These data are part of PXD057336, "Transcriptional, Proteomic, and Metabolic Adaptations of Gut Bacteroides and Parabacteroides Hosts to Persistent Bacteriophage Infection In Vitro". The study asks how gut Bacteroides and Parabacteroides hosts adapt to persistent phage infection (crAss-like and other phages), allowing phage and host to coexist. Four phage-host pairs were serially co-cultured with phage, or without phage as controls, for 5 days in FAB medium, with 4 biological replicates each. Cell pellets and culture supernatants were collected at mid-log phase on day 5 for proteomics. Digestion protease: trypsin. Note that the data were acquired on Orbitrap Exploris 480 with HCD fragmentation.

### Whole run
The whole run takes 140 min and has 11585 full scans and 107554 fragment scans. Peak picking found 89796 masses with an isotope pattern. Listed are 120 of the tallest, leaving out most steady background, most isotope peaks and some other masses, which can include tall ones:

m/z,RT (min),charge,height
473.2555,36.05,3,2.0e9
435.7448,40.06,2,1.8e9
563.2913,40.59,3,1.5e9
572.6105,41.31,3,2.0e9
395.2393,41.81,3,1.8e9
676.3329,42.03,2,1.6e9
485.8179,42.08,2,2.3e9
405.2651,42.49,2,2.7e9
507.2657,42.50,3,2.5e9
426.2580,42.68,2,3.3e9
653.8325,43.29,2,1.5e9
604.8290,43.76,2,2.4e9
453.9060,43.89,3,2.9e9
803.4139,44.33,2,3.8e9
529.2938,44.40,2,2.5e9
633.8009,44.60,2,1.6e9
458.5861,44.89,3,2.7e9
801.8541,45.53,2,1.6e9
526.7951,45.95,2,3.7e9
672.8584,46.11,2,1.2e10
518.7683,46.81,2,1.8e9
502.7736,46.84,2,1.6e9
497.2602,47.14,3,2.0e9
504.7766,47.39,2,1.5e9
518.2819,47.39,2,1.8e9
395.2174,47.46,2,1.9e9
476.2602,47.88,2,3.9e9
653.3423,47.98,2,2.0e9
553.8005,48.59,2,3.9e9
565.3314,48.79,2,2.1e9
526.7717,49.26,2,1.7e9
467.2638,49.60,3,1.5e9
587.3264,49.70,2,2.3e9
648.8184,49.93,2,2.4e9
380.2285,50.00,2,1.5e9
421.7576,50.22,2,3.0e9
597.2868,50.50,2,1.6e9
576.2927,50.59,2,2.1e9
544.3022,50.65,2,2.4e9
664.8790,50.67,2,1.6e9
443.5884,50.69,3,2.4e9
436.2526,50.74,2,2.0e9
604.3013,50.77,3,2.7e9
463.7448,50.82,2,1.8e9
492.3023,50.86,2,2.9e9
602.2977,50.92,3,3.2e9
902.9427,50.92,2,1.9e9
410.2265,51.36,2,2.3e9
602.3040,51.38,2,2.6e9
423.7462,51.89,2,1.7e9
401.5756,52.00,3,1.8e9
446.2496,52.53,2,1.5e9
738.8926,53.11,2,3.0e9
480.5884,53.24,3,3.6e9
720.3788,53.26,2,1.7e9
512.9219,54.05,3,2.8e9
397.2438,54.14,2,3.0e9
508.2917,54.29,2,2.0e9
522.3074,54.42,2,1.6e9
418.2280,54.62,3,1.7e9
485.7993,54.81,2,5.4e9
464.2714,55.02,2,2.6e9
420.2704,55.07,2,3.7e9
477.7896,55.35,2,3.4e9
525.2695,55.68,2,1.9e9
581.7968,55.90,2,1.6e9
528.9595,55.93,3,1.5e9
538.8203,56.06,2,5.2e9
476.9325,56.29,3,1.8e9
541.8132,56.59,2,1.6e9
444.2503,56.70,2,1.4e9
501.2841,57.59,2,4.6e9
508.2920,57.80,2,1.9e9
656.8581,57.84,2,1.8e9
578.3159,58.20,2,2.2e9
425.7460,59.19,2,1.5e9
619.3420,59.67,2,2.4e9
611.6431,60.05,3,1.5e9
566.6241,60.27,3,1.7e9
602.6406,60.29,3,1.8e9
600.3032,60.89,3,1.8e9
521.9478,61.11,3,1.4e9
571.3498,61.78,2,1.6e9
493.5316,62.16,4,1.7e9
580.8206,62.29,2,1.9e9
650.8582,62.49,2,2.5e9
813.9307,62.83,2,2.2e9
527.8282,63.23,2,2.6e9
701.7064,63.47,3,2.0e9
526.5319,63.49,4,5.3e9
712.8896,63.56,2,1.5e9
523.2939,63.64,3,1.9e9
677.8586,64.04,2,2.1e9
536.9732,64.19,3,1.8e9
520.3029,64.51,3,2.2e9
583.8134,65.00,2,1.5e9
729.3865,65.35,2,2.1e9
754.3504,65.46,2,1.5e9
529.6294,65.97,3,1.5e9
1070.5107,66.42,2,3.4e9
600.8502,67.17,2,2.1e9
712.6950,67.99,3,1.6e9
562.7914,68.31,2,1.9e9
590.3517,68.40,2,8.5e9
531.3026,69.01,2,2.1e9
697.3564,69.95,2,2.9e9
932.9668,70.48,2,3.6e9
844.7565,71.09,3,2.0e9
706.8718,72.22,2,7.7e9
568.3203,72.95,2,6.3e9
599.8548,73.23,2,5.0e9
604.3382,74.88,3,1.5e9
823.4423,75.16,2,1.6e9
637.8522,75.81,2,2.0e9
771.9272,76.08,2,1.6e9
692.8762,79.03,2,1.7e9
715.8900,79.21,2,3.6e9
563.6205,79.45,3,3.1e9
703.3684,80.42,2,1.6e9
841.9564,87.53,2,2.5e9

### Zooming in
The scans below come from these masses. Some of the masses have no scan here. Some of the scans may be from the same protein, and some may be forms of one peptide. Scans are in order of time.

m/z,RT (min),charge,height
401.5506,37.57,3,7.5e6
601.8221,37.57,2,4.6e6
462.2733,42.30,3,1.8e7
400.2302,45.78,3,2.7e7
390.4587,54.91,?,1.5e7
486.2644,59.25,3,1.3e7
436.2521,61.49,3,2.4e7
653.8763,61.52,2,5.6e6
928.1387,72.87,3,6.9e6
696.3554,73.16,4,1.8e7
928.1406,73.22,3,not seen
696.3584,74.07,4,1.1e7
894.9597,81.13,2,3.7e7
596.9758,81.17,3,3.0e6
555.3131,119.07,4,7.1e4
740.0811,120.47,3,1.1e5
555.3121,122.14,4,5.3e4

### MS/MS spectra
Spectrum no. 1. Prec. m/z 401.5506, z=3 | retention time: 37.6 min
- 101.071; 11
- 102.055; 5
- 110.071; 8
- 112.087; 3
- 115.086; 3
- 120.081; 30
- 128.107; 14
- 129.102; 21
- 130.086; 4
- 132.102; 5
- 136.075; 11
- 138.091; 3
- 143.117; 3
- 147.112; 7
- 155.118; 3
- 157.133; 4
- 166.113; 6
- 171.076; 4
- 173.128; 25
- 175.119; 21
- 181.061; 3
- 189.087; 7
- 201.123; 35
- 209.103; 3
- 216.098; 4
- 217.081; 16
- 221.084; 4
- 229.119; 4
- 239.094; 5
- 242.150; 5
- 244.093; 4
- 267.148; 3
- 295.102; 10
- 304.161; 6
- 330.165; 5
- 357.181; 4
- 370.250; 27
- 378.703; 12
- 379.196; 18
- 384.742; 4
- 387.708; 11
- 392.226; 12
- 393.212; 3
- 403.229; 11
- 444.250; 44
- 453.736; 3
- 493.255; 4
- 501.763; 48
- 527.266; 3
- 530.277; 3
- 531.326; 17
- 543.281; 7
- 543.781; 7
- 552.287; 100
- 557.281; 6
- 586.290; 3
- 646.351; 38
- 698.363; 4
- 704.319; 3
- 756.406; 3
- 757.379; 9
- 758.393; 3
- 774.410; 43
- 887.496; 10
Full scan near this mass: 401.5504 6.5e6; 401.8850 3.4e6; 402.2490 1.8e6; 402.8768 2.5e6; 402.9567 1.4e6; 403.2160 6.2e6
Likeliest peptide: VTDIQDKVER
Estimated confidence: 99%
Source protein: ABC transporter permease (DW712_08960, A0A414LCB7, Bacteroides intestinalis)
Peak labels:
* 101.071 = immonium Q
* 102.055 = immonium E
* 112.087 = immonium R-NH3
* 173.128 = a2
* 175.119 = y1
* 189.087 = internal TD-CO
* 201.123 = b2
* 216.098 = internal QD-CO
* 217.081 = internal TD
* 229.119 = internal DI
* 242.150 = internal IQ
* 244.093 = internal QD
* 304.161 = y2
* 330.165 = internal TDI
* 378.703 = y6-H2O++
* 379.196 = y6-NH3++
* 387.708 = y6++
* 403.229 = y3
* 444.250 = y7++
* 493.255 = y8-NH3++
* 501.763 = y8++
* 531.326 = y4
* 543.281 = y9-H2O++
* 543.781 = y9-H2O++ M+1
* 552.287 = y9++
* 646.351 = y5
* 757.379 = y6-NH3
* 774.410 = y6
* 887.496 = y7

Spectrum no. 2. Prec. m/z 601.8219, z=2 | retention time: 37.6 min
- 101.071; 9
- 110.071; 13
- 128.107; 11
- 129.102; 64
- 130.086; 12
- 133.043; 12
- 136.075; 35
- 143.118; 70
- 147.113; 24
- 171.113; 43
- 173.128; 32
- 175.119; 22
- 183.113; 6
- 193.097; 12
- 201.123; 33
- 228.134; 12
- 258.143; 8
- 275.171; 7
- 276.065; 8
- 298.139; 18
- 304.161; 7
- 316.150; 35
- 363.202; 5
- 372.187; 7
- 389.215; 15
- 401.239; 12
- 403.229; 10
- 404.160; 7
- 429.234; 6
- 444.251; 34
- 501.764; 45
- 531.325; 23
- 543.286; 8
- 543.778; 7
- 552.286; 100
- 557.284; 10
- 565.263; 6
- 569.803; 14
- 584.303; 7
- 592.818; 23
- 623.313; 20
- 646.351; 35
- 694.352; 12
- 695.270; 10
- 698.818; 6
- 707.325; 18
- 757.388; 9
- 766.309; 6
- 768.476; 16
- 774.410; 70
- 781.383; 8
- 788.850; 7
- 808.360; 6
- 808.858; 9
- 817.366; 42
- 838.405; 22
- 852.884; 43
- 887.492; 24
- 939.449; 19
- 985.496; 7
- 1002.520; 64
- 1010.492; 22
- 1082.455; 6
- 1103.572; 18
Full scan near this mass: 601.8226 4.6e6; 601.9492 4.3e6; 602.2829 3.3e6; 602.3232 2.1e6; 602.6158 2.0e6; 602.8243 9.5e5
The same neutral mass as scan 1, in a different charge state and at about the same time. Recurring here: that scan's y3, y4, y5, y6, y7, y7++, y8++ and y9++.
Likeliest peptide: VTDIQDKVER
Estimated confidence: 99%
Source protein: ABC transporter permease (DW712_08960, A0A414LCB7, Bacteroides intestinalis)
Peak labels:
* 101.071 = immonium Q
* 173.128 = a2
* 175.119 = y1
* 183.113 = b2-H2O
* 201.123 = b2
* 298.139 = b3-H2O
* 304.161 = y2
* 316.150 = b3
* 372.187 = internal QDK
* 401.239 = a4
* 403.229 = y3
* 429.234 = b4
* 444.251 = y7++
* 501.764 = y8++
* 531.325 = y4
* 543.286 = y9-H2O++
* 543.778 = y9-NH3++
* 552.286 = y9++
* 592.818 = p-H2O++
* 646.351 = y5
* 757.388 = y6-NH3
* 774.410 = y6
* 887.492 = y7
* 985.496 = y8-NH3
* 1002.520 = y8
* 1103.572 = y9
Probably co-isolated: VAGYC(+57.02)DKATGSAAYNQK [z=3] - y1 147.113, b2 171.113, b3 228.134, y2 275.171, y3 389.215, y5 623.313, y6 694.352, y7 781.383, y8 838.405, y9 939.449, y10 1010.492

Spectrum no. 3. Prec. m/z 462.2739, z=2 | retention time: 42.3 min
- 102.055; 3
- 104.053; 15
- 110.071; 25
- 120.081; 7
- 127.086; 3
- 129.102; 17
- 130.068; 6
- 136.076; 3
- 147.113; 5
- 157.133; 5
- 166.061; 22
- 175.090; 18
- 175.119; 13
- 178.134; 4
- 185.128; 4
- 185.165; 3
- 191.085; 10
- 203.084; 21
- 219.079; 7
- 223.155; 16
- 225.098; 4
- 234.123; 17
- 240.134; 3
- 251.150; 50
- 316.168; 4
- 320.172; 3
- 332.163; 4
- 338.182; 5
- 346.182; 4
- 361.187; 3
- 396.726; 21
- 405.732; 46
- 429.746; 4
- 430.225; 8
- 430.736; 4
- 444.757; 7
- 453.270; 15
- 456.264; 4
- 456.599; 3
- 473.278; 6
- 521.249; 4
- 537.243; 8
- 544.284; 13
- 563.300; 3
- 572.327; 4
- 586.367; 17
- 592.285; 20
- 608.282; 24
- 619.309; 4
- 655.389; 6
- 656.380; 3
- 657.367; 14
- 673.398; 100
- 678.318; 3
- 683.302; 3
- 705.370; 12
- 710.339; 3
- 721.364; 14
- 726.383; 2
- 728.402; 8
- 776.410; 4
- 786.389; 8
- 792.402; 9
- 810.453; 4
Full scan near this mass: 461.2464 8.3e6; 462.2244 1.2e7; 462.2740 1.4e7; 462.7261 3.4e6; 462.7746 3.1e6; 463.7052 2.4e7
Likeliest peptide: LHSLANLR
Estimated confidence: 99%
Source protein: MaoC family dehydratase (DWZ95_22330, A0A415MW14, Bacteroides intestinalis)
Peak labels:
* 110.071 = immonium H
* 157.133 = internal LA-CO
* 175.119 = y1
* 185.128 = internal LA
* 223.155 = a2
* 225.098 = internal HS
* 251.150 = b2
* 320.172 = b3-H2O
* 338.182 = b3
* 396.726 = y7-H2O++
* 405.732 = y7++
* 453.270 = p-H2O++
* 473.278 = y4
* 586.367 = y5
* 655.389 = y6-H2O
* 673.398 = y6
* 810.453 = y7
Probably co-isolated: M(+15.99)AIANTMR [z=2] - b2 219.079, b3 332.163, y4 521.249, y5 592.285, y6 705.370, y7 776.410

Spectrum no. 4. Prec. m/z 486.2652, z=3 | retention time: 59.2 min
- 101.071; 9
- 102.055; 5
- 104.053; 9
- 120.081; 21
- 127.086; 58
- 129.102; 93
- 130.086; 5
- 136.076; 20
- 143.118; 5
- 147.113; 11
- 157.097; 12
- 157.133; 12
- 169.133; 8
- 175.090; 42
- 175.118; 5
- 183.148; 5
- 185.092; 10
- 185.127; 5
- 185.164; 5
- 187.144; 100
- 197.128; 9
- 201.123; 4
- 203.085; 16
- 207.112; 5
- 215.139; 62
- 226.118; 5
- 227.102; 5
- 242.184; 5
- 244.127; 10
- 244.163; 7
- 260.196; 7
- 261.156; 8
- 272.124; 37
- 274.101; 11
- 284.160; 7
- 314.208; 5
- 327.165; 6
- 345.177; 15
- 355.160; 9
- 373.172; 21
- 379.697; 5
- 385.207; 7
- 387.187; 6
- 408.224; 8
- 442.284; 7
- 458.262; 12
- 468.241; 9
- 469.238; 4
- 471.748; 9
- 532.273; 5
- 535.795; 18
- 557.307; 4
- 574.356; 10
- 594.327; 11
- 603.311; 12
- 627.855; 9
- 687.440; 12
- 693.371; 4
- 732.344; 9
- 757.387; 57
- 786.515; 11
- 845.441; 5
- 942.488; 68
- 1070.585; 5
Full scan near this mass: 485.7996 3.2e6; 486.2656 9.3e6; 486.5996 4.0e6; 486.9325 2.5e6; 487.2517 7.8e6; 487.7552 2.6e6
Likeliest peptide: AMAIKPIEAIRDE
Estimated confidence: 99%
Source protein: ABC transporter permease (DW712_08960, A0A414LCB7, Bacteroides intestinalis)
Peak labels:
* 102.055 = immonium E
* 104.053 = immonium M
* 175.090 = a2
* 203.085 = b2
* 471.748 = y8++
* 532.273 = y4
* 535.795 = y9++
* 603.311 = y5
* 627.855 = y11++
* 693.371 = y12++
* 845.441 = y7
* 942.488 = y8
* 1070.585 = y9

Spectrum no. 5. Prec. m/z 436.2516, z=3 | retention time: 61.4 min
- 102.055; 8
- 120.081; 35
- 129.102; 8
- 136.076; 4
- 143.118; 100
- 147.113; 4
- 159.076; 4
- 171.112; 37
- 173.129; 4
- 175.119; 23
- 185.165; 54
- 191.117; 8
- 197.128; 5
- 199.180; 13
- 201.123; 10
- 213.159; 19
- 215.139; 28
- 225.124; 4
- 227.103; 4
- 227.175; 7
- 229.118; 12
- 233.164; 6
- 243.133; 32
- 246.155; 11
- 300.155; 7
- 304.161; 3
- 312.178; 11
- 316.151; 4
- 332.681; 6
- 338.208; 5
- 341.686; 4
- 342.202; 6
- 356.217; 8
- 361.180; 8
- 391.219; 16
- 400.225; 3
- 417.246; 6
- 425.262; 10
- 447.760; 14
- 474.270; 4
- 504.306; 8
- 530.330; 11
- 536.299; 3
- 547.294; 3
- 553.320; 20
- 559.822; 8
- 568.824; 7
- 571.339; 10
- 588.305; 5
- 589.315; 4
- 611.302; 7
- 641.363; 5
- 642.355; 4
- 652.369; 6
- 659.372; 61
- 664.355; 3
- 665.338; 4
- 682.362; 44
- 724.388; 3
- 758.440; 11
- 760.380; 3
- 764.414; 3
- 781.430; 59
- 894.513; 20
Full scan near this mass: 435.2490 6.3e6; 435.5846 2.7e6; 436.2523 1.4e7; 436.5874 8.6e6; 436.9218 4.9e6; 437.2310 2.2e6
Likeliest peptide: AVELIVEQIHR
Estimated confidence: 99%
Source protein: SIS domain-containing protein (DWX27_01495, A0A3E4KS42, Bacteroides intestinalis)
Peak labels:
* 102.055 = immonium E
* 143.118 = a2
* 171.112 = b2
* 175.119 = y1
* 185.165 = internal IV-CO
* 199.180 = internal LI-CO
* 201.123 = internal VE-CO
* 213.159 = internal IV
* 215.139 = internal EL-CO
* 225.124 = internal EL-H2O
* 227.175 = internal LI
* 229.118 = internal VE
* 243.133 = internal EL
* 300.155 = b3
* 312.178 = y2
* 332.681 = y5-H2O++
* 338.208 = internal ELI-H2O
* 341.686 = y5++
* 342.202 = internal VEL
* 356.217 = internal ELI
* 391.219 = y6++
* 425.262 = y3
* 447.760 = y7++
* 504.306 = y8++
* 536.299 = y4-NH3
* 553.320 = y4
* 559.822 = y9-H2O++
* 568.824 = y9++
* 664.355 = y5-H2O
* 665.338 = y5-NH3
* 682.362 = y5
* 781.430 = y6
* 894.513 = y7

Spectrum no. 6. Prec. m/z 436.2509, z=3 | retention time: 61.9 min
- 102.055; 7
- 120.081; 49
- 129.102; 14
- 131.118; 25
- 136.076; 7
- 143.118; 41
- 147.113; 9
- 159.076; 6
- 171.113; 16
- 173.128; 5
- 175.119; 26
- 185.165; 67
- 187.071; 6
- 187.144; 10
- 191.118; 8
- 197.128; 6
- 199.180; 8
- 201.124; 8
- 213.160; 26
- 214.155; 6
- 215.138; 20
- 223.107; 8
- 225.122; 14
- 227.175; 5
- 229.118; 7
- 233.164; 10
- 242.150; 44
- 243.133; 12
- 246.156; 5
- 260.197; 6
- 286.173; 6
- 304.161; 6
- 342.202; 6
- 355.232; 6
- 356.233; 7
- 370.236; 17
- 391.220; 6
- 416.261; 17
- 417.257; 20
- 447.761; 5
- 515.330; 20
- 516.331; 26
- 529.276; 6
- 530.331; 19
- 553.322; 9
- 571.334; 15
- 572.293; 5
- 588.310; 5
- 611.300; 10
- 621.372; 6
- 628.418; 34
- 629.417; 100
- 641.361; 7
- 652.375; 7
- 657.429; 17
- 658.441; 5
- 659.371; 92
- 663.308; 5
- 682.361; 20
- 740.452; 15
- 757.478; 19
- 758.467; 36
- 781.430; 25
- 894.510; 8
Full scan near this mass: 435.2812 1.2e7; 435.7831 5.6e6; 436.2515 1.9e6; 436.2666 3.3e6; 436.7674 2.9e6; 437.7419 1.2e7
Same precursor as scan 5 and at about the same time. Recurring here: that scan's b2, y1, y4, y5, y6, y6++, y7 and y7++.
Likeliest peptide: AVELIVEQIHR
Estimated confidence: 90%
Source protein: SIS domain-containing protein (DWX27_01495, A0A3E4KS42, Bacteroides intestinalis)
Peak labels:
* 102.055 = immonium E
* 143.118 = a2
* 171.113 = b2
* 175.119 = y1
* 391.220 = y6++
* 447.761 = y7++
* 553.322 = y4
* 682.361 = y5
* 781.430 = y6
* 894.510 = y7

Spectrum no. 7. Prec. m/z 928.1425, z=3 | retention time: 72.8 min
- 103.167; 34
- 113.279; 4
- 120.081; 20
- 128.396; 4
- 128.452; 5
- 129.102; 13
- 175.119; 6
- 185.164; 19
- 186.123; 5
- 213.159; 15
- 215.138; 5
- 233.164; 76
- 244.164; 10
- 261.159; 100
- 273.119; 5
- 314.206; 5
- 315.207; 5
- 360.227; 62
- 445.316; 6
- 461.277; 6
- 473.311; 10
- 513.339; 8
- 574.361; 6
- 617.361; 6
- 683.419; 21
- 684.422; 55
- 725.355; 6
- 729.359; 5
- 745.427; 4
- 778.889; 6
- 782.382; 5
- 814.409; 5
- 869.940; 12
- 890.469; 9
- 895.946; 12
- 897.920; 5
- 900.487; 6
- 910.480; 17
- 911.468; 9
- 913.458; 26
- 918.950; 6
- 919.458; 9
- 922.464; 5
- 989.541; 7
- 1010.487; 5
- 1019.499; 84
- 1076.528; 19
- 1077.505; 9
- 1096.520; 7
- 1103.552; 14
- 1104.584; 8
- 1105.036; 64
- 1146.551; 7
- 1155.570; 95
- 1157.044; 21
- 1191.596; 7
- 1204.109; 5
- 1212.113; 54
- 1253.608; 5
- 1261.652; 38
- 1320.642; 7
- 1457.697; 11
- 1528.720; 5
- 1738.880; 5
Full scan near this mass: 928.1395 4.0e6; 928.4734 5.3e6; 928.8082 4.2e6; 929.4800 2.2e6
Likeliest peptide: FIVITGNPDSPLAHESDVC(+57.02)LSTGKPK
Estimated confidence: 99%
Source protein: SIS domain-containing protein (DWX27_01495, A0A3E4KS42, Bacteroides intestinalis)
Peak labels:
* 120.081 = immonium F
* 129.102 = y1-H2O
* 185.164 = internal IV-CO
* 186.123 = internal GK
* 213.159 = internal IV
* 215.138 = internal IT
* 233.164 = a2
* 244.164 = y2
* 261.159 = b2
* 273.119 = internal TGN
* 314.206 = internal VIT
* 360.227 = b3
* 445.316 = a4
* 473.311 = b4
* 574.361 = b5
* 617.361 = y6
* 729.359 = y13++
* 745.427 = b7
* 869.940 = y16++
* 890.469 = y8
* 913.458 = y17++
* 922.464 = p-NH3+++
* 989.541 = y9
* 1010.487 = y19-H2O++
* 1019.499 = y19++
* 1076.528 = y20++
* 1096.520 = y21-NH3++
* 1104.584 = y10
* 1105.036 = y21++
* 1146.551 = y22-H2O++
* 1155.570 = y22++
* 1191.596 = y11
* 1212.113 = y23++
* 1261.652 = y24++
* 1320.642 = y12
* 1457.697 = y13
* 1528.720 = y14
* 1738.880 = y16

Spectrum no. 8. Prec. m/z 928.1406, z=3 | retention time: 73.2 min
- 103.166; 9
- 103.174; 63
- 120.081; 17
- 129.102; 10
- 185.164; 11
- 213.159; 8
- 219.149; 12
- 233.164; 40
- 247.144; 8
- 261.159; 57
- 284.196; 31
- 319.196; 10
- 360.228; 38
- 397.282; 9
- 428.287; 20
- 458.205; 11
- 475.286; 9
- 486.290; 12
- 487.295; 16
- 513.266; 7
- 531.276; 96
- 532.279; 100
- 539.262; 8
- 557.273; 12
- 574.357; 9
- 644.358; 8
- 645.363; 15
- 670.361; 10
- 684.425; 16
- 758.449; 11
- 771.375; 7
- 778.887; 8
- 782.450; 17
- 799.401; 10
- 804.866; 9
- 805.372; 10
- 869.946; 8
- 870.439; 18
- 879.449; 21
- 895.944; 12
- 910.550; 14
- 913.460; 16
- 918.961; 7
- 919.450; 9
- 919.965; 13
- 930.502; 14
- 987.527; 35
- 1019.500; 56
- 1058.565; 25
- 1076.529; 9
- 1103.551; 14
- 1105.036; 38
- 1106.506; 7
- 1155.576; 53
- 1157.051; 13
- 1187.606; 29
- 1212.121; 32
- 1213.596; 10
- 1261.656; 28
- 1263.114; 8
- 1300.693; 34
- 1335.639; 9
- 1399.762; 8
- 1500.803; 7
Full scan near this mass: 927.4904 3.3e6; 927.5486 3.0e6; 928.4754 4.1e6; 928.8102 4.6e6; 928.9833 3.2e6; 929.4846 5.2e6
The same precursor as scan 7 and at about the same time. The peaks in common include scan 7's y16++, y17++, y19++, y20++, y21++, y22++, y23++ and y24++.
Likeliest peptide: FIVITGNPDSPLAHESDVC(+57.02)LSTGKPK
Estimated confidence: 90%
Source protein: SIS domain-containing protein (DWX27_01495, A0A3E4KS42, Bacteroides intestinalis)
Peak labels:
* 120.081 = immonium F
* 129.102 = y1-H2O
* 233.164 = a2
* 261.159 = b2
* 360.228 = b3
* 574.357 = b5
* 869.946 = y16++
* 913.460 = y17++
* 1019.500 = y19++
* 1076.529 = y20++
* 1105.036 = y21++
* 1155.576 = y22++
* 1212.121 = y23++
* 1261.656 = y24++

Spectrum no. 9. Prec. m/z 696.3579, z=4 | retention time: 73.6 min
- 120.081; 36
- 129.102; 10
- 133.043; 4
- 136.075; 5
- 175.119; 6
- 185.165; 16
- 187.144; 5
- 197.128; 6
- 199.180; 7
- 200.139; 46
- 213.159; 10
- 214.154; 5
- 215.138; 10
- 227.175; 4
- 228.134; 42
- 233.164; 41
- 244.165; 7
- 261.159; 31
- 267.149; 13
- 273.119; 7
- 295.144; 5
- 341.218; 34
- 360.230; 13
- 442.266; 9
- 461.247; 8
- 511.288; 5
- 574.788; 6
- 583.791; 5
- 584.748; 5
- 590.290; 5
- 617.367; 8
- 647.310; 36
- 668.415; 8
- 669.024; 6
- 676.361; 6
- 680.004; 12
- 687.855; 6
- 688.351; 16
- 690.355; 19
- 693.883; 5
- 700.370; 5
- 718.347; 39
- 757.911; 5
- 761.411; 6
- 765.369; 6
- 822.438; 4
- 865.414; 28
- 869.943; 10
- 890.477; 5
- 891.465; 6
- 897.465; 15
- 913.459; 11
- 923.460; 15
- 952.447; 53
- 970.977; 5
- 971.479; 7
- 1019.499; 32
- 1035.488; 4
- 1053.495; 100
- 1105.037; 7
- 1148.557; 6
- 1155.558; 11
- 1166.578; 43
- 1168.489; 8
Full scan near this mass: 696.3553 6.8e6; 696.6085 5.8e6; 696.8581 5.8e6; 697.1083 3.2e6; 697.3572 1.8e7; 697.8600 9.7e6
The same neutral mass as scan 8, in a different charge state and at about the same time. The peaks in common include scan 8's b2, b3, y16++, y17++, y19++, y21++ and y22++.
Likeliest peptide: FIVITGNPDSPLAHESDVC(+57.02)LSTGKPK
Estimated confidence: 90%
Source protein: SIS domain-containing protein (DWX27_01495, A0A3E4KS42, Bacteroides intestinalis)
Peak labels:
* 120.081 = immonium F
* 129.102 = y1-H2O
* 133.043 = immonium C(cam)
* 233.164 = a2
* 244.165 = y2
* 261.159 = b2
* 273.119 = internal TGN
* 360.230 = b3
* 617.367 = y6
* 680.004 = y19+++
* 869.943 = y16++
* 890.477 = y8
* 913.459 = y17++
* 970.977 = y18++
* 971.479 = y18++ M+1
* 1019.499 = y19++
* 1105.037 = y21++
* 1155.558 = y22++
Probably co-isolated: NLLTSFAGESQAR [z=2] - y1 175.119, b2 228.134, b3 341.218, b4 442.266, y4 461.247, y5 590.290, y6 647.310, y7 718.347, y8 865.414, y9 952.447, y10 1053.495, b11 1148.557, y11 1166.578

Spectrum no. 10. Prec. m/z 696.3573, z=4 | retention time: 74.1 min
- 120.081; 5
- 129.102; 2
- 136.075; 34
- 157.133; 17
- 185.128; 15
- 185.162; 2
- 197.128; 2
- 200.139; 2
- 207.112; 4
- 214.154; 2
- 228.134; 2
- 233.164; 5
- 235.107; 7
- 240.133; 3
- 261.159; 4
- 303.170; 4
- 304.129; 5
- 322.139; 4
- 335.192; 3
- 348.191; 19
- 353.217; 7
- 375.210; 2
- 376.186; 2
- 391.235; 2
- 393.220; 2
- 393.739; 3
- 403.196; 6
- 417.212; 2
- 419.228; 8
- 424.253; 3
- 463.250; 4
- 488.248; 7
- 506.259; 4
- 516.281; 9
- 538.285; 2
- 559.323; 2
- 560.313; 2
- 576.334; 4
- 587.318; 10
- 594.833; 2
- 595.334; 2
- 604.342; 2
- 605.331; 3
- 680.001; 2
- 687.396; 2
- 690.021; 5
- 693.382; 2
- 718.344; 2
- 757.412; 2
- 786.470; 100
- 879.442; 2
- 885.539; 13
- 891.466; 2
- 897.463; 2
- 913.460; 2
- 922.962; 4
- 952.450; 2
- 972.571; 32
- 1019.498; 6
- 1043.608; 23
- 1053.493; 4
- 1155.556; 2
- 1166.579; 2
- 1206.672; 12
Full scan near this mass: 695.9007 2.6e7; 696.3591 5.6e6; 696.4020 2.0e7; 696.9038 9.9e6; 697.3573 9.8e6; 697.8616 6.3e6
Same neutral mass as scan 8, in a different charge state. Recurring here: scan 8's b2, y17++, y19++ and y22++.
Likeliest peptide: FIVITGNPDSPLAHESDVC(+57.02)LSTGKPK
Estimated confidence: 60%
Source protein: SIS domain-containing protein (DWX27_01495, A0A3E4KS42, Bacteroides intestinalis), if the peptide is right
Peak labels:
* 120.081 = immonium F
* 129.102 = y1-H2O
* 233.164 = a2
* 261.159 = b2
* 680.001 = y19+++
* 879.442 = b25+++
* 913.460 = y17++
* 1019.498 = y19++
* 1155.556 = y22++
Probably co-isolated: ALYASVPIIQSTK [z=2] - b2 185.128, y3 335.192, b3 348.191, b4 419.228, y4 463.250, b5 506.259, y5 576.334, b6 605.331, y7 786.470, y8 885.539, y9 972.571, y10 1043.608, y11 1206.672

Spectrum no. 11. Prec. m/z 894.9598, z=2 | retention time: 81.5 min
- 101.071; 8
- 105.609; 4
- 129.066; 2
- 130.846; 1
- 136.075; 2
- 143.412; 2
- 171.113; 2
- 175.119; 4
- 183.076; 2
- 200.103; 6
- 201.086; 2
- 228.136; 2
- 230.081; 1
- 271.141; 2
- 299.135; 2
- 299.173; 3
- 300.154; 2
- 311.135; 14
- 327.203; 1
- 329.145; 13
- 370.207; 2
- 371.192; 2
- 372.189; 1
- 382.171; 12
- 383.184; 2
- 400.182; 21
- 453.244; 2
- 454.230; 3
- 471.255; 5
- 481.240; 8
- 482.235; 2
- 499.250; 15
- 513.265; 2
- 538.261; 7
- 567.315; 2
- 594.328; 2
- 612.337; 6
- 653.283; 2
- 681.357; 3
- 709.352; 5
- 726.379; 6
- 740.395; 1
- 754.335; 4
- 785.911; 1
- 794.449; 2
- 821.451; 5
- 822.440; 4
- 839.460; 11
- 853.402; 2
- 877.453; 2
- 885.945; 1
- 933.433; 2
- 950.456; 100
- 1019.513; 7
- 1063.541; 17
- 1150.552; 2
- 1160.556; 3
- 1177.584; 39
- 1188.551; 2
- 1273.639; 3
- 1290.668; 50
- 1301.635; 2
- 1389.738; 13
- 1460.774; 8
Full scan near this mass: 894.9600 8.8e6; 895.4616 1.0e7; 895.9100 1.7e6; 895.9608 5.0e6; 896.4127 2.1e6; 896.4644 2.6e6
Likeliest peptide: EAQAVLNIPVTDAYER
Estimated confidence: 99%
Source protein: SIS domain-containing protein (DWX27_01495, A0A3E4KS42, Bacteroides intestinalis)
Peak labels:
* 101.071 = immonium Q
* 136.075 = immonium Y
* 171.113 = internal AV
* 175.119 = y1
* 183.076 = b2-H2O
* 200.103 = internal AQ
* 201.086 = b2
* 228.136 = internal LN
* 271.141 = internal AQA
* 299.173 = internal QAV
* 311.135 = b3-H2O
* 327.203 = internal VLN
* 329.145 = b3
* 370.207 = internal AQAV
* 372.189 = a4
* 382.171 = b4-H2O
* 400.182 = b4
* 471.255 = a5
* 481.240 = b5-H2O
* 499.250 = b5
* 538.261 = y4
* 594.328 = b6-H2O
* 612.337 = b6
* 653.283 = y5
* 709.352 = b7-NH3
* 726.379 = b7
* 754.335 = y6
* 785.911 = y14-H2O++
* 821.451 = b8-H2O
* 822.440 = b8-NH3
* 839.460 = b8
* 853.402 = y7
* 885.945 = p-H2O++
* 933.433 = y8-NH3
* 950.456 = y8
* 1063.541 = y9
* 1160.556 = y10-NH3
* 1177.584 = y10
* 1273.639 = y11-NH3
* 1290.668 = y11
* 1389.738 = y12
* 1460.774 = y13

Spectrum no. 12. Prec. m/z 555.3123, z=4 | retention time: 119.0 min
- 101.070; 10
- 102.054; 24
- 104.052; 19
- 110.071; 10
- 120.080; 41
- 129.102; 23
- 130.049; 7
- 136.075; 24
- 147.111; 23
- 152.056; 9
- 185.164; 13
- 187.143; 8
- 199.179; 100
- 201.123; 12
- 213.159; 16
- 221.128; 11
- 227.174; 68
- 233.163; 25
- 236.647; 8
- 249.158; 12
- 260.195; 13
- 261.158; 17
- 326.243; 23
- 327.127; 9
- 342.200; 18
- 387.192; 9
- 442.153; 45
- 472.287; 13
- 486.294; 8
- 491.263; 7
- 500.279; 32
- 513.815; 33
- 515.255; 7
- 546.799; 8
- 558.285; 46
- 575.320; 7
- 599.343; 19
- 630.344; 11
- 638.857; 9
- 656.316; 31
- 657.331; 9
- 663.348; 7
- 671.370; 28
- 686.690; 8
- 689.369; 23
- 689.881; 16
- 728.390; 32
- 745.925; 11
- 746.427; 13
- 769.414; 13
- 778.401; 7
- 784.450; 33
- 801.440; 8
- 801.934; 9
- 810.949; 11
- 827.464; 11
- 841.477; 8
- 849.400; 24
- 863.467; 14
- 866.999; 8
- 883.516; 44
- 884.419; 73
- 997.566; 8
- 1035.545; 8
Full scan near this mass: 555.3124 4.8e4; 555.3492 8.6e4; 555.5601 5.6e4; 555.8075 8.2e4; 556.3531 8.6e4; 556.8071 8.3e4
Likeliest peptide: TREIVELTQLAHNLNPELK
Estimated confidence: 99%
Source protein: SIS domain-containing protein (DWX27_01495, A0A3E4KS42, Bacteroides intestinalis)
Peak labels:
* 101.070 = immonium Q
* 102.054 = immonium E
* 110.071 = immonium H
* 129.102 = y1-H2O
* 147.111 = y1
* 260.195 = y2
* 387.192 = b3
* 472.287 = a4
* 486.294 = y4
* 500.279 = b4
* 599.343 = b5
* 630.344 = y11-NH3++
* 638.857 = y11++
* 689.369 = y12++
* 728.390 = b6
* 745.925 = y13++
* 746.427 = y13++ M+1
* 801.440 = b14-NH3++
* 801.934 = y14-NH3++
* 827.464 = y7
* 841.477 = b7
* 1035.545 = y9
Probably co-isolated: LLVILPEANK [z=2] - b2 227.174, b3 326.243, y5 558.285, y6 671.370, y7 784.450, y8 883.516

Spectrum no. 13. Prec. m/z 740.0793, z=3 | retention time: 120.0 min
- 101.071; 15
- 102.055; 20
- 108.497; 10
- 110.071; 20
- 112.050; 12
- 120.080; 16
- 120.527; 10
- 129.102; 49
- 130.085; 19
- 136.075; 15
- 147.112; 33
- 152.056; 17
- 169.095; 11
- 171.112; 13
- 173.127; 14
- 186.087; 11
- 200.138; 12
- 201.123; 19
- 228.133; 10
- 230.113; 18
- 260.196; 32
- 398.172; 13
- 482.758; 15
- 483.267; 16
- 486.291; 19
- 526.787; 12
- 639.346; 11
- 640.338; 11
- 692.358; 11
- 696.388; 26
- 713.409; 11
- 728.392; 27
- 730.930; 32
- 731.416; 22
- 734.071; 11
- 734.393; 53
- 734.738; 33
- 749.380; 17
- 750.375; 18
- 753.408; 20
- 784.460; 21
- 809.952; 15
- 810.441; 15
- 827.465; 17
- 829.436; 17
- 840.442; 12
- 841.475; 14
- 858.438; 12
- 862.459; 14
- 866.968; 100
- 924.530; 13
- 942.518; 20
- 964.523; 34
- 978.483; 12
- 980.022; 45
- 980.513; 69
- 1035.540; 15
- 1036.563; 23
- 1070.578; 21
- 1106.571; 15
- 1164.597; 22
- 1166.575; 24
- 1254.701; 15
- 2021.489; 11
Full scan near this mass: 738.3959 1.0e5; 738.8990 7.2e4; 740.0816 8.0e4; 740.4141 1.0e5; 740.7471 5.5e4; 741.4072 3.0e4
The same neutral mass as scan 12, in a different charge state. Shared peaks include that scan's b6, b7, y1, y2, y4, y7 and y9.
Likeliest peptide: TREIVELTQLAHNLNPELK
Estimated confidence: 99%
Source protein: SIS domain-containing protein (DWX27_01495, A0A3E4KS42, Bacteroides intestinalis)
Peak labels:
* 101.071 = immonium Q
* 102.055 = immonium E
* 110.071 = immonium H
* 129.102 = y1-H2O
* 130.085 = y1-NH3
* 147.112 = y1
* 200.138 = internal NL-CO
* 228.133 = internal NL
* 230.113 = internal TQ
* 260.196 = y2
* 482.758 = y8++
* 486.291 = y4
* 526.787 = b9-H2O++
* 696.388 = b12++
* 713.409 = y6
* 728.392 = b6
* 734.071 = p-H2O+++
* 734.393 = p-NH3+++
* 753.408 = b13++
* 809.952 = b14++
* 810.441 = y14++
* 827.465 = y7
* 841.475 = b7
* 866.968 = b15++
* 924.530 = b8-H2O
* 942.518 = b8
* 964.523 = y8
* 980.022 = b17++
* 1035.540 = y9
* 1036.563 = b18++
* 1070.578 = b9
* 1254.701 = b11

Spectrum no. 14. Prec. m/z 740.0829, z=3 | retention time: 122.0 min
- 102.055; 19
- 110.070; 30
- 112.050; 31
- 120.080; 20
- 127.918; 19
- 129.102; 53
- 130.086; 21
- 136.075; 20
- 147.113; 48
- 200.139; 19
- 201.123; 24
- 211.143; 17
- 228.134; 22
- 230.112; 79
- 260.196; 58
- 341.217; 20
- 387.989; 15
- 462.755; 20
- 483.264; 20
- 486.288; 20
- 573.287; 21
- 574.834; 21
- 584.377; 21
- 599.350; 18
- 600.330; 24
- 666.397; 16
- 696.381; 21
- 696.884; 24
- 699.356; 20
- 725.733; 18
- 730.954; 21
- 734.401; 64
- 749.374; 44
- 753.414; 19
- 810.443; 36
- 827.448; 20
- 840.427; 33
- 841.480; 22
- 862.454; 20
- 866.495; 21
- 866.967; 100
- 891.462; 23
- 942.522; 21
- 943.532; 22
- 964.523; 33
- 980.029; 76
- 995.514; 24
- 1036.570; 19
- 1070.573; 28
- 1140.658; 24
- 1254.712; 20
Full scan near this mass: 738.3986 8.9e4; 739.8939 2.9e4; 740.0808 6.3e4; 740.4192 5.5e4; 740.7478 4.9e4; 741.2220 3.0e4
Same neutral mass as scan 12, in a different charge state, but 3 min later. The peaks in common include scan 12's b5, b7, y1, y2, y4 and y7.
Likeliest peptide: TREIVELTQLAHNLNPELK
Estimated confidence: 90%
Source protein: SIS domain-containing protein (DWX27_01495, A0A3E4KS42, Bacteroides intestinalis)
Peak labels:
* 102.055 = immonium E
* 110.070 = immonium H
* 129.102 = y1-H2O
* 130.086 = y1-NH3
* 147.113 = y1
* 200.139 = internal NL-CO
* 228.134 = internal NL
* 230.112 = internal TQ
* 260.196 = y2
* 462.755 = b8-H2O++
* 483.264 = b4-NH3
* 486.288 = y4
* 574.834 = y10++
* 599.350 = b5
* 600.330 = y5
* 696.381 = b12++
* 696.884 = b12++ M+1
* 734.401 = p-NH3+++
* 753.414 = b13++
* 810.443 = y14++
* 827.448 = y7
* 841.480 = b7
* 866.967 = b15++
* 942.522 = b8
* 943.532 = b8 M+1
* 964.523 = y8
* 980.029 = b17++
* 1036.570 = b18++
* 1070.573 = b9
* 1254.712 = b11

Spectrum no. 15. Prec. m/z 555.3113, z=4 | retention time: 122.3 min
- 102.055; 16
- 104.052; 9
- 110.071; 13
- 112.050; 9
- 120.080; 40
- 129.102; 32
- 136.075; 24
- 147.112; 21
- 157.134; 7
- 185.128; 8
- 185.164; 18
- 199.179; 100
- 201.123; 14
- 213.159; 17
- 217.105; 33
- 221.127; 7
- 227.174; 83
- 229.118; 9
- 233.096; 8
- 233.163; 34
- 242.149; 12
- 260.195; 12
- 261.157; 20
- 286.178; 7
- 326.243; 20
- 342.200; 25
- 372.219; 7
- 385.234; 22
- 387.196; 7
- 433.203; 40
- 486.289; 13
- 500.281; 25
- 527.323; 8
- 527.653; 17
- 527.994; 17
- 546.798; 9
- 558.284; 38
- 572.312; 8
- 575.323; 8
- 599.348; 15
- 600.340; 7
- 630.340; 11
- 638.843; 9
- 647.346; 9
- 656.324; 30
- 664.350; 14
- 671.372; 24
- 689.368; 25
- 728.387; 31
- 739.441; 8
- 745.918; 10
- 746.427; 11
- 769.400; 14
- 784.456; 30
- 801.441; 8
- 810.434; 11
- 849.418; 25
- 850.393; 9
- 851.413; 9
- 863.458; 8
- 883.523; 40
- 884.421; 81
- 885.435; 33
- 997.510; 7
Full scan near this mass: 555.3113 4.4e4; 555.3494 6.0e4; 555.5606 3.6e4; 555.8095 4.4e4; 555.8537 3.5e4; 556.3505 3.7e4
Same neutral mass as scan 13, in a different charge state, but 2 min later. The peaks in common include that scan's b6, y1, y2, y4 and y14++.
Likeliest peptide: TREIVELTQLAHNLNPELK
Estimated confidence: 99%
Source protein: SIS domain-containing protein (DWX27_01495, A0A3E4KS42, Bacteroides intestinalis)
Peak labels:
* 102.055 = immonium E
* 110.071 = immonium H
* 129.102 = y1-H2O
* 147.112 = y1
* 260.195 = y2
* 387.196 = b3
* 486.289 = y4
* 500.281 = b4
* 599.348 = b5
* 600.340 = y5
* 630.340 = y11-NH3++
* 638.843 = y11++
* 689.368 = y12++
* 728.387 = b6
* 745.918 = y13++
* 801.441 = b14-NH3++
* 810.434 = y14++
Probably co-isolated: LLVILPEANK [z=2] - b2 227.174, b3 326.243, y5 558.284, y6 671.372, y7 784.456, y8 883.523

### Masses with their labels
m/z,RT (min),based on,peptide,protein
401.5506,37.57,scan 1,VTDIQDKVER,ABC transporter permease (A0A414LCB7)
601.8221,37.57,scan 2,VTDIQDKVER,ABC transporter permease (A0A414LCB7)
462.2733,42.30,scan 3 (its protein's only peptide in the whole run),LHSLANLR,MaoC family dehydratase (A0A415MW14) (rests on one peptide)
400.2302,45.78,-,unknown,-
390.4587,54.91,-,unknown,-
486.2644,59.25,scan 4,AMAIKPIEAIRDE,ABC transporter permease (A0A414LCB7)
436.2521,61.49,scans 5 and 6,AVELIVEQIHR,SIS domain-containing protein (A0A3E4KS42)
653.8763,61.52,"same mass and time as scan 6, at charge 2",AVELIVEQIHR,SIS domain-containing protein (A0A3E4KS42)
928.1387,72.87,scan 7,FIVITGNPDSPLAHESDVC(+57.02)LSTGKPK,SIS domain-containing protein (A0A3E4KS42)
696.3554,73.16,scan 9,FIVITGNPDSPLAHESDVC(+57.02)LSTGKPK,SIS domain-containing protein (A0A3E4KS42)
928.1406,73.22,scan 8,FIVITGNPDSPLAHESDVC(+57.02)LSTGKPK,SIS domain-containing protein (A0A3E4KS42)
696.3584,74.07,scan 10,FIVITGNPDSPLAHESDVC(+57.02)LSTGKPK (uncertain),"SIS domain-containing protein (A0A3E4KS42), if the peptide is right"
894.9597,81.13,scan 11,EAQAVLNIPVTDAYER,SIS domain-containing protein (A0A3E4KS42)
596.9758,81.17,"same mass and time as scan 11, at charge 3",EAQAVLNIPVTDAYER,SIS domain-containing protein (A0A3E4KS42)
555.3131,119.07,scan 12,TREIVELTQLAHNLNPELK,SIS domain-containing protein (A0A3E4KS42)
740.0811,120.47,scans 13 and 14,TREIVELTQLAHNLNPELK,SIS domain-containing protein (A0A3E4KS42)
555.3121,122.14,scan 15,TREIVELTQLAHNLNPELK,SIS domain-containing protein (A0A3E4KS42)

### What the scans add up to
- Scans 1, 2 and 4: 2 peptides of ABC transporter permease (DW712_08960, A0A414LCB7, Bacteroides intestinalis). These scans cover residues 238-247 and 402-414 of its 414 residues.
- Scans 5, 6, 7, 8, 9, 11, 12, 13, 14 and 15: 4 peptides of SIS domain-containing protein (DWX27_01495, A0A3E4KS42, Bacteroides intestinalis). These scans cover residues 12-38 and 100-144 of its 201 residues. Scan 10 may belong here too.